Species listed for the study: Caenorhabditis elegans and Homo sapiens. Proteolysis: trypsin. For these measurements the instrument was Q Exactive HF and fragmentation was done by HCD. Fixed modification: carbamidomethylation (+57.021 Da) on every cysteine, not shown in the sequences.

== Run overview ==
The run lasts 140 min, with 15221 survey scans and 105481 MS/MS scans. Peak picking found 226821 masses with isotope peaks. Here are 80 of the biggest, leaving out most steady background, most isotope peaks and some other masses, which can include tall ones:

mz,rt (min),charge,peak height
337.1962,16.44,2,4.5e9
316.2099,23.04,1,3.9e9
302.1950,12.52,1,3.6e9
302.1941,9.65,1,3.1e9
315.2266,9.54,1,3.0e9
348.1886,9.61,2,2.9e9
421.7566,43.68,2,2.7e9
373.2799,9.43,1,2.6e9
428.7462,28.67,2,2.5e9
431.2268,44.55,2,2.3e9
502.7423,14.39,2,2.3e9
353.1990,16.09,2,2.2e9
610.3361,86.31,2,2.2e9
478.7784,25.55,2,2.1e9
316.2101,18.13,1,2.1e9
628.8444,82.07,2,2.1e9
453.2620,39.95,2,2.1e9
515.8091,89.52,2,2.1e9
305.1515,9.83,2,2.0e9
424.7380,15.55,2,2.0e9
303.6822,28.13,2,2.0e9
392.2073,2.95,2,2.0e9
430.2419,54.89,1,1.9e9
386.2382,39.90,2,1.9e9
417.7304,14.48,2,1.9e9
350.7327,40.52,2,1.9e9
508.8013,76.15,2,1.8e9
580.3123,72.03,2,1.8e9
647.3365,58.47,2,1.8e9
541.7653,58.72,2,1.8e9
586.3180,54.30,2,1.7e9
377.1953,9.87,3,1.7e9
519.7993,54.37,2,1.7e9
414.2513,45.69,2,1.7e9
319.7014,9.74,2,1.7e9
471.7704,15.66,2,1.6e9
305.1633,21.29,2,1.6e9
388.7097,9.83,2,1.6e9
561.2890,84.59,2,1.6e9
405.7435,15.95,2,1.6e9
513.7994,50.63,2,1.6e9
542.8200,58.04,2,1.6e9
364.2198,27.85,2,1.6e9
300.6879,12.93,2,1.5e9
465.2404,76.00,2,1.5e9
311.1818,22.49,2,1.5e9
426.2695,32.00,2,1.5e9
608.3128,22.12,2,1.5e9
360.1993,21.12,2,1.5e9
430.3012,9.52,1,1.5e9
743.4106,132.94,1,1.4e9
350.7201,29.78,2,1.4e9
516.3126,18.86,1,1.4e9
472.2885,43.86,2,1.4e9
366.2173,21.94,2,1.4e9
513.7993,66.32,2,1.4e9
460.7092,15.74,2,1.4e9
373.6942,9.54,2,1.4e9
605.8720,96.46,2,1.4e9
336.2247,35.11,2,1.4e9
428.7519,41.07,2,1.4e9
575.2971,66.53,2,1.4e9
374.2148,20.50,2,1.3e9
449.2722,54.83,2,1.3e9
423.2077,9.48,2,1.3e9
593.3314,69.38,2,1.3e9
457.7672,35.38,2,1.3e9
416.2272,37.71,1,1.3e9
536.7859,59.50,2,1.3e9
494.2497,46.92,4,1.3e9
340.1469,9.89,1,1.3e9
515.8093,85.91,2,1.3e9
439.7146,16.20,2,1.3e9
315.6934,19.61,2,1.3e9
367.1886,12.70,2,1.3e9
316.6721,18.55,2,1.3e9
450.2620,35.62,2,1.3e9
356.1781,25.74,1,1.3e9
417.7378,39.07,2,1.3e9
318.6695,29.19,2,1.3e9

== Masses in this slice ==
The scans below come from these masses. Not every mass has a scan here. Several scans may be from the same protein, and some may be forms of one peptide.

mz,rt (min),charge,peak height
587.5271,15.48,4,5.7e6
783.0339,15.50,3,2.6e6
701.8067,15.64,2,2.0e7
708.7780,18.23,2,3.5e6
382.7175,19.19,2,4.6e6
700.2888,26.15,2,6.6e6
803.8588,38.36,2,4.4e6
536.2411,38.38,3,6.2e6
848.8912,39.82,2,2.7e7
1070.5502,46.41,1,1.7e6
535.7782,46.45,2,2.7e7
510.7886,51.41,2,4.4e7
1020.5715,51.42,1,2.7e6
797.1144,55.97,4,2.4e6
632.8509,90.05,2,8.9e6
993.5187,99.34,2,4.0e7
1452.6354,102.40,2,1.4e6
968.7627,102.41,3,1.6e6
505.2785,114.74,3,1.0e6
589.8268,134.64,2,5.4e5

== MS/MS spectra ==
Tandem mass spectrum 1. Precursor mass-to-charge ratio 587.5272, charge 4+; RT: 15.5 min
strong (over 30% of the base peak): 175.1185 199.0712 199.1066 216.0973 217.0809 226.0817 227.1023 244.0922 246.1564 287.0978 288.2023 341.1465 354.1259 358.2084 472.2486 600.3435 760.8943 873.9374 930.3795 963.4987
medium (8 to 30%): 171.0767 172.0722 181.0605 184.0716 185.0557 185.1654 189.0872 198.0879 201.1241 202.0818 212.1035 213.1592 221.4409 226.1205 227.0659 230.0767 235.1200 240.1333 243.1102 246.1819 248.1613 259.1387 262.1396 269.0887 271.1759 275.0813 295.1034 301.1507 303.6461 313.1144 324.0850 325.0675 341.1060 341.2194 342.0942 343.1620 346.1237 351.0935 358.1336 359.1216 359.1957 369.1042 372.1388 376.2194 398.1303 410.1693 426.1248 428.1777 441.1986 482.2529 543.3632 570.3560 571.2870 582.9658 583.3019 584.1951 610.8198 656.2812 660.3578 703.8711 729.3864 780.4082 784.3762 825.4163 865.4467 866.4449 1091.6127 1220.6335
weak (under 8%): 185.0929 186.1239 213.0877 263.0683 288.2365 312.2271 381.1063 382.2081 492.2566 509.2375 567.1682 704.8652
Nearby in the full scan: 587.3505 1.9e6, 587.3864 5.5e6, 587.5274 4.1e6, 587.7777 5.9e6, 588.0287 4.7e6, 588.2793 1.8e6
Ranking: {"NEDNGAPENSVEKPHEKPEAR": "99%"}
Peak identities:
175.12,y1
216.10,a2
226.08,b2-H2O
227.07,b2-NH3
243.11,internal-NGA
244.09,b2
246.16,y2
287.10,internal-DNG
301.15,internal-NSV
341.11,b3-H2O
341.15,internal-PEN
342.09,b3-NH3
358.13,internal-DNGA
359.12,b3
428.18,internal-PENS
472.25,y4
482.25,y8++
492.26,internal-EKPH
582.97,y15+++
583.30,y15+++ M+1
584.20,b6-NH3
600.34,y5
610.82,y10++
660.36,y11++
703.87,y12++
729.39,y6
760.89,y13++
825.42,y14++
866.44,y7
873.94,y15++
963.50,y8
1220.63,y10

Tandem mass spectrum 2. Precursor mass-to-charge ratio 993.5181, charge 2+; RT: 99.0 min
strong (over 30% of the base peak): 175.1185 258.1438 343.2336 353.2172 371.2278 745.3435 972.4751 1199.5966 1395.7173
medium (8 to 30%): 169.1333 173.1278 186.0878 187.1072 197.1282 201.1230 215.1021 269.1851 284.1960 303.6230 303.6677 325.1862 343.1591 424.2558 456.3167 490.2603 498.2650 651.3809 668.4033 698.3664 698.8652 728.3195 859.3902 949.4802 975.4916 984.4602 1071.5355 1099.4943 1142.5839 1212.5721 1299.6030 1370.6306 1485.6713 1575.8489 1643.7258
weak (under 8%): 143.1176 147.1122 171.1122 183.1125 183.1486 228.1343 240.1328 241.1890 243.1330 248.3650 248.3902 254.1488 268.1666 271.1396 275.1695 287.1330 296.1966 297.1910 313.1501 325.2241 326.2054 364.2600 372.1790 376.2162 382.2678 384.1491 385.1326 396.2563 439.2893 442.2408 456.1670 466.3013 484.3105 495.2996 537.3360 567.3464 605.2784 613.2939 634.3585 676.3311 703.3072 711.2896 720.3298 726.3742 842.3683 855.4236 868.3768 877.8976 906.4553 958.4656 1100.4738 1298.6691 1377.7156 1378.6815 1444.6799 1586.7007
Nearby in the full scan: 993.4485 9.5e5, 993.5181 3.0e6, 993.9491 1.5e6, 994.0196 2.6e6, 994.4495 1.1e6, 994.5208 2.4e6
Ranking: unidentified

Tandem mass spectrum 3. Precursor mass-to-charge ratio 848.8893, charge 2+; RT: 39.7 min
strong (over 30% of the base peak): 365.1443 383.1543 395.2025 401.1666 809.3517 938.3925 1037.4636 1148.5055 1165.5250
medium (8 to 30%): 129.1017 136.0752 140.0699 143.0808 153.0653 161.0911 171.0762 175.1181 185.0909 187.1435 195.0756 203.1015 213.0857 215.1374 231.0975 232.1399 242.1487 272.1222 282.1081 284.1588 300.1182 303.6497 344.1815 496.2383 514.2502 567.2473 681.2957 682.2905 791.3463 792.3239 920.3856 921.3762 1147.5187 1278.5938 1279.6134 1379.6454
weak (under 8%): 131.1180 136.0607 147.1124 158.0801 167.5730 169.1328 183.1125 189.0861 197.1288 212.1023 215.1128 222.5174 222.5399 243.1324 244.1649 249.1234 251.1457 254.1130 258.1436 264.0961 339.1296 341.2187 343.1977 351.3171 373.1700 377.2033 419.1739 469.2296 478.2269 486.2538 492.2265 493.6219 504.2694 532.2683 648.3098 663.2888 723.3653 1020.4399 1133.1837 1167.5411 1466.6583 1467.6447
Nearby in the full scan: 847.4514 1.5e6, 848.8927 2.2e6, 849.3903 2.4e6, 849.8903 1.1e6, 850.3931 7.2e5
Ranking: {"ETSTLQVEQNGDYGR": "99%"}
Peak identities:
136.08,Imm-Y
161.09,internal-TS-CO
171.08,internal-TS-H2O
175.12,y1
187.14,internal-TL-CO
189.09,internal-TS
197.13,internal-TL-H2O
203.10,a2
213.09,b2-H2O
215.11,y2-NH3
215.14,internal-TL
231.10,b2
232.14,y2
242.15,internal-LQ
300.12,b3-H2O
341.22,internal-LQV
343.20,internal-TLQ
395.20,y3
401.17,b4-H2O
419.17,b4
492.23,y4-H2O
514.25,b5-H2O
532.27,b5
567.25,y5
663.29,y6-H2O
681.30,y6
791.35,y7-H2O
792.32,y7-NH3
809.35,y7
920.39,y8-H2O
921.38,y8-NH3
938.39,y8
1020.44,y9-NH3
1037.46,y9
1147.52,y10-H2O
1148.51,y10-NH3
1165.53,y10
1278.59,y11
1379.65,y12
1466.66,y13

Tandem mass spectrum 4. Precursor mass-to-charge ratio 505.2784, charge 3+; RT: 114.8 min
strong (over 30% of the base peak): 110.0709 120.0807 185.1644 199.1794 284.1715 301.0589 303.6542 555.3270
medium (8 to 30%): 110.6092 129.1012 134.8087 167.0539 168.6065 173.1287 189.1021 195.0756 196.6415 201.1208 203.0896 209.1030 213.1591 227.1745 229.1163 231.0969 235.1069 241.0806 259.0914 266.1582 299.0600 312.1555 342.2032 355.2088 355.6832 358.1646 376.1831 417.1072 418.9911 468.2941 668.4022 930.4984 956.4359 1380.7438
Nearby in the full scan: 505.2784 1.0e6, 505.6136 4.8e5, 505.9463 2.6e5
Ranking: {"EEVLLDFLSLAHK": "99%"}
Peak identities:
110.07,Imm-H
120.08,Imm-F
129.10,y1-H2O
231.10,a2
241.08,b2-H2O
259.09,b2
284.17,y2
342.20,internal-EVL
355.21,y3
358.16,b3
468.29,y4
555.33,y5
668.40,y6
930.50,y8

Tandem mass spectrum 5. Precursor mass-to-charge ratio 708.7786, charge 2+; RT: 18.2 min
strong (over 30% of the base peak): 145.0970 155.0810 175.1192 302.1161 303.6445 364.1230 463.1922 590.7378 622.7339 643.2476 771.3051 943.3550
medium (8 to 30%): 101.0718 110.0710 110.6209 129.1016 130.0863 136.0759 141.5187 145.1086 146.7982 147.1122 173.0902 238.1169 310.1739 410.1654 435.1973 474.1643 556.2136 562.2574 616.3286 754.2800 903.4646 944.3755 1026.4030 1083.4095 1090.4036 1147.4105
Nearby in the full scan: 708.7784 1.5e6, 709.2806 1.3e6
Ranking: no reliable match

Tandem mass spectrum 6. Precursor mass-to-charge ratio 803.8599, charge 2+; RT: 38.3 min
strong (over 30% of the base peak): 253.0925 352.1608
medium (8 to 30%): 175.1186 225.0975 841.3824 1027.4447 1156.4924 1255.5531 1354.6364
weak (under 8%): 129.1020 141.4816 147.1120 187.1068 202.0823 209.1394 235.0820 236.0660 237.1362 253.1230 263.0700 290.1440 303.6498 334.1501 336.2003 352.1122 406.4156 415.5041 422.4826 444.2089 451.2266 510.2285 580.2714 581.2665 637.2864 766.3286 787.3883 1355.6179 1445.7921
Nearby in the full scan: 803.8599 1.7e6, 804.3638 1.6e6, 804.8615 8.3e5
Ranking: {"DHVVEGEPYAGYDR": "99%"}
Peak identities:
175.12,y1
209.14,internal-HV-CO
225.10,a2
235.08,b2-H2O
237.14,internal-HV
253.09,b2
290.14,y2
334.15,b3-H2O
336.20,internal-HVV
352.16,b3
451.23,b4
510.23,y4
580.27,b5
581.27,y5
637.29,b6
766.33,b7
841.38,y7
1027.44,y9
1156.49,y10
1255.55,y11
1354.64,y12

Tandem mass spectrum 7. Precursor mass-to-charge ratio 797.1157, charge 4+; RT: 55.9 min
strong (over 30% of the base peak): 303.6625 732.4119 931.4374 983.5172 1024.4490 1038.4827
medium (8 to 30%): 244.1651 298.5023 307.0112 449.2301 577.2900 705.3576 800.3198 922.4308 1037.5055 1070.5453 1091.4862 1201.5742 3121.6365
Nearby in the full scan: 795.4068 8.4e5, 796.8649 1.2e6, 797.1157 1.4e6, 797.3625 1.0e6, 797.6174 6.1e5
Ranking: {"IVGTHNTANEVFHCVHFECPEQQSSQK at M+2": "90%"}
Peak identities:
449.23,y4
577.29,y5
705.36,y6
931.44,y8
1024.45,y16++
1037.51,b10
1038.48,b18-NH3++
1091.49,y9

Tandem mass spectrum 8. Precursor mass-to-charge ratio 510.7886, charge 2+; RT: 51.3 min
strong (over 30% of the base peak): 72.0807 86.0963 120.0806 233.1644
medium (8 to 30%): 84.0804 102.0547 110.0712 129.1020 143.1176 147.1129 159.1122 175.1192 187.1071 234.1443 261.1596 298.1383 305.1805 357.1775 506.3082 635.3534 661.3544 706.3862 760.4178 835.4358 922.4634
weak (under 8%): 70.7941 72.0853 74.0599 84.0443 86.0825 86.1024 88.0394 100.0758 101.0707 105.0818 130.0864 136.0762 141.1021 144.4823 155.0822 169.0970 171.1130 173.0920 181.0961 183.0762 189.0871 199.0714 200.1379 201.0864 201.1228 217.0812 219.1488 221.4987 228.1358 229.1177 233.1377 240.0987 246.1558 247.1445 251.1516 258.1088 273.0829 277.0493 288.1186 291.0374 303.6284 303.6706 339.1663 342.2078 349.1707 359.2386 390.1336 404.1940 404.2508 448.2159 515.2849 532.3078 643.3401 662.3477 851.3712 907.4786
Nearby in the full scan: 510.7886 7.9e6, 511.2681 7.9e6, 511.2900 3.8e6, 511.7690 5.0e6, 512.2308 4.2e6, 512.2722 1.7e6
Ranking: {"LFVEQVASK": "99%"}
Peak identities:
72.08,Imm-V
84.04,Imm-E-H2O
84.08,Imm-K-NH3
86.10,Imm-L/I
101.07,Imm-Q
102.05,Imm-E
120.08,Imm-F
129.10,y1-H2O
130.09,y1-NH3
143.12,internal-VA-CO
147.11,y1
171.11,internal-VA
200.14,internal-QV-CO
201.12,internal-VE-CO
219.15,internal-FV-CO
228.14,internal-QV
229.12,internal-VE
233.16,a2
234.14,y2
240.10,internal-EQ-H2O
247.14,internal-FV
258.11,internal-EQ
261.16,b2
305.18,y3
339.17,internal-VEQ-H2O
357.18,internal-VEQ
404.25,y4
515.28,y5-NH3
532.31,y5
643.34,y6-H2O
661.35,y6
760.42,y7
907.48,y8

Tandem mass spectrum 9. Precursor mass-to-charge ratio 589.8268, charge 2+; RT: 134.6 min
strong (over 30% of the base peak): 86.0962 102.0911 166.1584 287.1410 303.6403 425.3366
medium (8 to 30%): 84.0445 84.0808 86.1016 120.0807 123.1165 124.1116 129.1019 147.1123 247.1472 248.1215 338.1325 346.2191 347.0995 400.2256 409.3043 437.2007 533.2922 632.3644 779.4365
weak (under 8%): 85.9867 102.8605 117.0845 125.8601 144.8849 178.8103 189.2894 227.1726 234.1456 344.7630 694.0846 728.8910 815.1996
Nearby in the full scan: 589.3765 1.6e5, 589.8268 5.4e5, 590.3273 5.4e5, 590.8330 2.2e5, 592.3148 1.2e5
Ranking: {"[Acetyl]-MLLFVEVASK": "99%"}
Peak identities:
84.04,Imm-E-H2O
84.08,Imm-K-NH3
86.10,Imm-L/I
120.08,Imm-F
129.10,y1-H2O
147.11,y1
234.15,y2
287.14,b2
400.23,b3
533.29,y5
632.36,y6
779.44,y7

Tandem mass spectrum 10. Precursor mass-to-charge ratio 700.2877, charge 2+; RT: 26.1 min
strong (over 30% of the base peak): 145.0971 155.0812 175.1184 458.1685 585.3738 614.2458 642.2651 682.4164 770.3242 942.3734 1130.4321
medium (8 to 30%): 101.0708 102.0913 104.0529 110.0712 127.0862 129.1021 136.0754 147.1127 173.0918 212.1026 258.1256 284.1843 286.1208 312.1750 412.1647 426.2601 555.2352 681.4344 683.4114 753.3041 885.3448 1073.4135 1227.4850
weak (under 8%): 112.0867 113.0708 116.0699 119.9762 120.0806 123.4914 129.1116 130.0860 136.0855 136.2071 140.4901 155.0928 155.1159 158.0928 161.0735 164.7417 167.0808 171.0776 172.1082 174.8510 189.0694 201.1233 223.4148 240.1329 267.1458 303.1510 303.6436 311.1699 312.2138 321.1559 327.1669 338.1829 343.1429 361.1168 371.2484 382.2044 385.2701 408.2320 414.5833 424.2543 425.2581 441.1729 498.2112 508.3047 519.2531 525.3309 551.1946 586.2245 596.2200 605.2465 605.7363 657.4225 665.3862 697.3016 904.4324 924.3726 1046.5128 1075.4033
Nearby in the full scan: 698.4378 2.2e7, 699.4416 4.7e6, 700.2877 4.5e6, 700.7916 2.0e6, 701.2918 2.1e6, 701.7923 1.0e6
Ranking: {"TAPGMGDQSGCYR": "99%"}
Peak identities:
101.07,Imm-Q
104.05,Imm-M
112.09,Imm-R-NH3
129.11,Imm-R
136.08,Imm-Y
145.10,a2
155.08,b2-H2O
158.09,y1-NH3
161.07,internal-GM-CO
173.09,b2
175.12,y1
189.07,internal-GM
286.12,internal-PGM
321.16,y2-NH3
327.17,b4
338.18,y2
343.14,internal-PGMG
361.12,internal-GMGD
458.17,internal-PGMGD
498.21,y3
555.24,y4
586.22,internal-PGMGDQ
605.25,y11-H2O++
605.74,y11-NH3++
614.25,y11++
642.27,y5
753.30,y6-NH3
770.32,y6
885.34,y7
942.37,y8
1073.41,y9
1130.43,y10
1227.49,y11

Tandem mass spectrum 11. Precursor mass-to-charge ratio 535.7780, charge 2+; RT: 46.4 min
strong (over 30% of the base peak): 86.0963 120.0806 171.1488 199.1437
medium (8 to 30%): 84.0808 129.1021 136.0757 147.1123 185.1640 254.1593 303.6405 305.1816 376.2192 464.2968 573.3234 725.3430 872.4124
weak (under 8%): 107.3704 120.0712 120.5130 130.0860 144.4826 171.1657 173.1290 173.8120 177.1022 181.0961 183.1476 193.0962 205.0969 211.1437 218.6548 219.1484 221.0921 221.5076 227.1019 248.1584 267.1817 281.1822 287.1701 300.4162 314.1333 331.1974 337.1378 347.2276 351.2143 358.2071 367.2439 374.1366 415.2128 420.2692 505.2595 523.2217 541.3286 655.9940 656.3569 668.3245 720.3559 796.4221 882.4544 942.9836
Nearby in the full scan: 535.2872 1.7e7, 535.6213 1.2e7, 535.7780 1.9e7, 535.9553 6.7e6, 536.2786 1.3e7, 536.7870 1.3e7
Ranking: {"VVFGYEAGTK": "99%"}
Peak identities:
84.08,Imm-K-NH3
120.08,Imm-F
129.10,y1-H2O
130.09,y1-NH3
136.08,Imm-Y
147.11,y1
171.15,a2
177.10,internal-FG-CO
193.10,internal-GY-CO
199.14,b2
205.10,internal-FG
221.09,internal-GY
248.16,y2
287.17,y3-H2O
305.18,y3
358.21,y4-H2O
376.22,y4
505.26,y5
668.32,y6
725.34,y7
872.41,y8

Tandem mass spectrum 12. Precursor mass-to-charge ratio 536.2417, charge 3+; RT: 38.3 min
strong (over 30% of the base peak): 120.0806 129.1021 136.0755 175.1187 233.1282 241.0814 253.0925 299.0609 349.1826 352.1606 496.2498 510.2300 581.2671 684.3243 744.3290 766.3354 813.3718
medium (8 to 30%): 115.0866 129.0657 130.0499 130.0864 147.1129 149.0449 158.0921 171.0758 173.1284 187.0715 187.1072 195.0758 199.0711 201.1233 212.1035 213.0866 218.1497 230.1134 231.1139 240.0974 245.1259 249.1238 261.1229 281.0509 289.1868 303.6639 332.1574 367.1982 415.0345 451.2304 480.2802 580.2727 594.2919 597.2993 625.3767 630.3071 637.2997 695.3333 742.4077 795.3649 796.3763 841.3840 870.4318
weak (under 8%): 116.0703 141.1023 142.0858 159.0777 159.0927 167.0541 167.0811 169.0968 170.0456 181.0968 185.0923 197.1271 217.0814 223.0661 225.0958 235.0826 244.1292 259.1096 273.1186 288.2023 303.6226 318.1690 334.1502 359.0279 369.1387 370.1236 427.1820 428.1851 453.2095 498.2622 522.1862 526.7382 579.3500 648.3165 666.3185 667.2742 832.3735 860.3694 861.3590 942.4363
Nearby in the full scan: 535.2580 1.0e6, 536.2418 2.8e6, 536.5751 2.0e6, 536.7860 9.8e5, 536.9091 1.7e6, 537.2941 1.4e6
The same neutral mass as scan 6, at another charge and at about the same time. Recurring here: scan 6's b4, b5, b6, b7, y1, y4, y5 and y7.
Ranking: {"DHVVEGEPYAGYDR": "99%"}
Peak identities:
136.08,Imm-Y
158.09,y1-NH3
175.12,y1
225.10,a2
235.08,b2-H2O
253.09,b2
273.12,y2-NH3
332.16,internal-PYA
334.15,b3-H2O
352.16,b3
451.23,b4
453.21,y3
510.23,y4
580.27,b5
581.27,y5
637.30,b6
667.27,internal-PYAGYD
744.33,y6
766.34,b7
841.38,y7

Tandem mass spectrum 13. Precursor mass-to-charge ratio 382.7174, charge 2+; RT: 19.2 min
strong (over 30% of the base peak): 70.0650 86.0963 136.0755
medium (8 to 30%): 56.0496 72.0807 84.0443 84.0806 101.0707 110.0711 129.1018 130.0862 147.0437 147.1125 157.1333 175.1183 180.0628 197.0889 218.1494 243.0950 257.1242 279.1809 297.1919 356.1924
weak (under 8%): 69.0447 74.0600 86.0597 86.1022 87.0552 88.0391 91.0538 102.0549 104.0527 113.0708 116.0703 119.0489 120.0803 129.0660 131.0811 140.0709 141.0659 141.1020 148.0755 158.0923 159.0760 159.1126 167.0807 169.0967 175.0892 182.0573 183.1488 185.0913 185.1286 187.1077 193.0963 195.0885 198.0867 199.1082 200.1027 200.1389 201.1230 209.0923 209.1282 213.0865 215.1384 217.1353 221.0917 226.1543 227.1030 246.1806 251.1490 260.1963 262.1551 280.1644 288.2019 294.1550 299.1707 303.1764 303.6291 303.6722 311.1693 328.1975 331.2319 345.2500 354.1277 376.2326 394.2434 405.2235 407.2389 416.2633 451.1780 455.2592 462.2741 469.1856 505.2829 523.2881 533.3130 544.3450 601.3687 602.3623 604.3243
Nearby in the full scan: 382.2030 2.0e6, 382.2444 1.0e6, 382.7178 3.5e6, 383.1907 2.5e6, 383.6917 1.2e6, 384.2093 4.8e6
Ranking: {"YGAQVVK": "95%"}
Peak identities:
72.08,Imm-V
84.04,Imm-Q-NH3
84.08,Imm-K-NH3
101.07,Imm-Q
129.10,y1-H2O
130.09,y1-NH3
136.08,Imm-Y
147.11,y1
193.10,a2
221.09,b2
246.18,y2
257.12,internal-GAQ
299.17,internal-AQV
345.25,y3
356.19,internal-GAQV
544.35,y5
601.37,y6

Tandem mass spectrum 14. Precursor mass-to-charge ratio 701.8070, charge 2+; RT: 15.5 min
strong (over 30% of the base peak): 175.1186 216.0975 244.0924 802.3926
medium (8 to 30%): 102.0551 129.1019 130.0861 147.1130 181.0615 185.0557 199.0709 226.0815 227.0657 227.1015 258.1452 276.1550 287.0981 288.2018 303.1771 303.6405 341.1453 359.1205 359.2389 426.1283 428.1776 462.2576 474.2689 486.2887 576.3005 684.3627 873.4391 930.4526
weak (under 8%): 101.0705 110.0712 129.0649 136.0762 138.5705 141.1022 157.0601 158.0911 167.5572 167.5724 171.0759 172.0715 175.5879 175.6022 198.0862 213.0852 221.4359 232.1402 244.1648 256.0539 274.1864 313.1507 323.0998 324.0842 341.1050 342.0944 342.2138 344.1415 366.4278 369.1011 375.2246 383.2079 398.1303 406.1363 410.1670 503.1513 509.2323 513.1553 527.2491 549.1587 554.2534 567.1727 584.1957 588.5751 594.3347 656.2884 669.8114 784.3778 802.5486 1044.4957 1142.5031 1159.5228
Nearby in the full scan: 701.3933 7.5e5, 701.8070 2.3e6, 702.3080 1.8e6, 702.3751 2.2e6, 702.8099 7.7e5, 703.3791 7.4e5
Relative to scan 1, the neutral mass is about 944.48 Da lighter. Recurring here: scan 1's b2 and b3. Shifted by that mass: that scan's y10 to 276.16 (y2 here).
Ranking: {"NEDNGAPENSVEK": "99%"}
Peak identities:
101.07,internal-GA-CO
102.06,Imm-E
129.06,internal-GA
129.10,y1-H2O
130.09,y1-NH3
147.11,y1
172.07,internal-NG
216.10,a2
226.08,b2-H2O
227.07,b2-NH3
227.10,internal-PE
244.09,b2
258.15,y2-H2O
276.16,y2
287.10,internal-DNG
341.11,b3-H2O
341.15,internal-PEN
342.09,b3-NH3
359.12,b3
375.22,y3
428.18,internal-PENS
462.26,y4
513.16,b5-NH3
527.25,internal-PENSV
576.30,y5
584.20,b6-NH3
656.29,internal-PENSVE
784.38,y7-H2O
802.39,y7
873.44,y8
930.45,y9
1044.50,y10
1142.50,y11-NH3
1159.52,y11

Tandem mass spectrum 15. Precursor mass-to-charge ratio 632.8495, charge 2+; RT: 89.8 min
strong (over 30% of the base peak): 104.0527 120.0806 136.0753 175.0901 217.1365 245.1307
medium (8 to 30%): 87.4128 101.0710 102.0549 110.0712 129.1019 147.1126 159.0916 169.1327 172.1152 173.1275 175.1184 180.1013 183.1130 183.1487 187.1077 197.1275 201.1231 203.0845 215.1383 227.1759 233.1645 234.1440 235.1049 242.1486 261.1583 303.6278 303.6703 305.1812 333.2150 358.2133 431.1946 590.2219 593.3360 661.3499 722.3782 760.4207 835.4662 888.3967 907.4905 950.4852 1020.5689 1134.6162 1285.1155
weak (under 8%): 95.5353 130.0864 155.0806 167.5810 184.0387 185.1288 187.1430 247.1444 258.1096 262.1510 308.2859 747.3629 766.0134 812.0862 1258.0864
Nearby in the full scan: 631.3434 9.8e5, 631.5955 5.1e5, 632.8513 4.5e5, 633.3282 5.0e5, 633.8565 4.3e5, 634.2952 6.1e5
Relative to scan 8, this peptide measures about 244.12 Da heavier. Recurring here: that scan's y1, y2, y3, y6, y7 and y8.
Ranking: {"MLLFVEQVASK": "99%"}
Peak identities:
101.07,Imm-Q
102.05,Imm-E
104.05,Imm-M
120.08,Imm-F
129.10,y1-H2O
130.09,y1-NH3
147.11,y1
217.14,a2
234.14,y2
245.13,b2
305.18,y3
358.21,b3
661.35,y6
760.42,y7
907.49,y8
1020.57,y9

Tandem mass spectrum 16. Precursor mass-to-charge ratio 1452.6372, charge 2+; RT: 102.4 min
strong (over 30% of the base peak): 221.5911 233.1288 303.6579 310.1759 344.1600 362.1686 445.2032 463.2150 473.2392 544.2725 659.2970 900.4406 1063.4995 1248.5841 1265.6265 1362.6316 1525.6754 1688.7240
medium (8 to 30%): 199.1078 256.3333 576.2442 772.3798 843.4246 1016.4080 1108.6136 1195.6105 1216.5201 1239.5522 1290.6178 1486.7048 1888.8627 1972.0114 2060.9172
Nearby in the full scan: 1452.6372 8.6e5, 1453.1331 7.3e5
Ranking: {"TPYTMSYGDSLYYNNAYGALDAYYK": "99%"}
Peak identities:
199.11,b2
310.18,y2
344.16,b3-H2O
362.17,b3
445.20,b4-H2O
463.22,b4
473.24,y3
544.27,y4
576.24,b5-H2O
659.30,y5
772.38,y6
843.42,y7
900.44,y8
1016.41,b9
1063.50,y9
1216.52,b11
1248.58,y11
1362.63,y12
1525.68,y13
1688.72,y14
1888.86,y16
2060.92,y18

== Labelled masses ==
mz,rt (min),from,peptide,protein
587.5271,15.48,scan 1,NEDNGAPENSVEKPHEKPEAR,LARP4
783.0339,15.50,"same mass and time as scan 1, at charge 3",NEDNGAPENSVEKPHEKPEAR,LARP4
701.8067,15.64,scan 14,NEDNGAPENSVEK,LARP4
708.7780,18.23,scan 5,unknown,-
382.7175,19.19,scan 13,YGAQVVK,BTBD9
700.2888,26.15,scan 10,TAPGMGDQSGCYR,RBM4 (or a close relative)
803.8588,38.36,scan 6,DHVVEGEPYAGYDR,FAM20B
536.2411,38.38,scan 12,DHVVEGEPYAGYDR,FAM20B
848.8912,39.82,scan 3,ETSTLQVEQNGDYGR,LARP4
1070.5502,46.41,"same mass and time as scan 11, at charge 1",VVFGYEAGTK,TMEM126B
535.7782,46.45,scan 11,VVFGYEAGTK,TMEM126B
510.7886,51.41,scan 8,LFVEQVASK,LARP4
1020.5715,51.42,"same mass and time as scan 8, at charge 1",LFVEQVASK,LARP4
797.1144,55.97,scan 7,IVGTHNTANEVFHCVHFECPEQQSSQK at M+2,BTBD9
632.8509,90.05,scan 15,MLLFVEQVASK,LARP4
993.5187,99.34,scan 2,unknown,-
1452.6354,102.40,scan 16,TPYTMSYGDSLYYNNAYGALDAYYK,RBM4
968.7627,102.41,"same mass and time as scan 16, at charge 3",TPYTMSYGDSLYYNNAYGALDAYYK,RBM4
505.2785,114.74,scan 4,EEVLLDFLSLAHK,BTBD9
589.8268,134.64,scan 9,[Acetyl]-MLLFVEVASK,a variant or close relative of LARP4

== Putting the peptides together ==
- Scans 1, 3, 8, 9, 14 and 15: 6 peptides of La-related protein 4 (LARP4, Q71RC2, Homo sapiens) or of its close relatives.
- Scans 4, 7 and 13: 3 peptides of BTB/POZ domain-containing protein 9 (BTBD9, Q96Q07, Homo sapiens). These scans cover residues 107-119, 282-288 and 538-564 of its 612 residues.
- Scans 10 and 16: 2 peptides of RNA-binding protein 4 (RBM4, Q9BWF3, Homo sapiens). These scans cover residues 152-164 and 199-223 of its 364 residues. 1 of the peptides could also come from a close relative.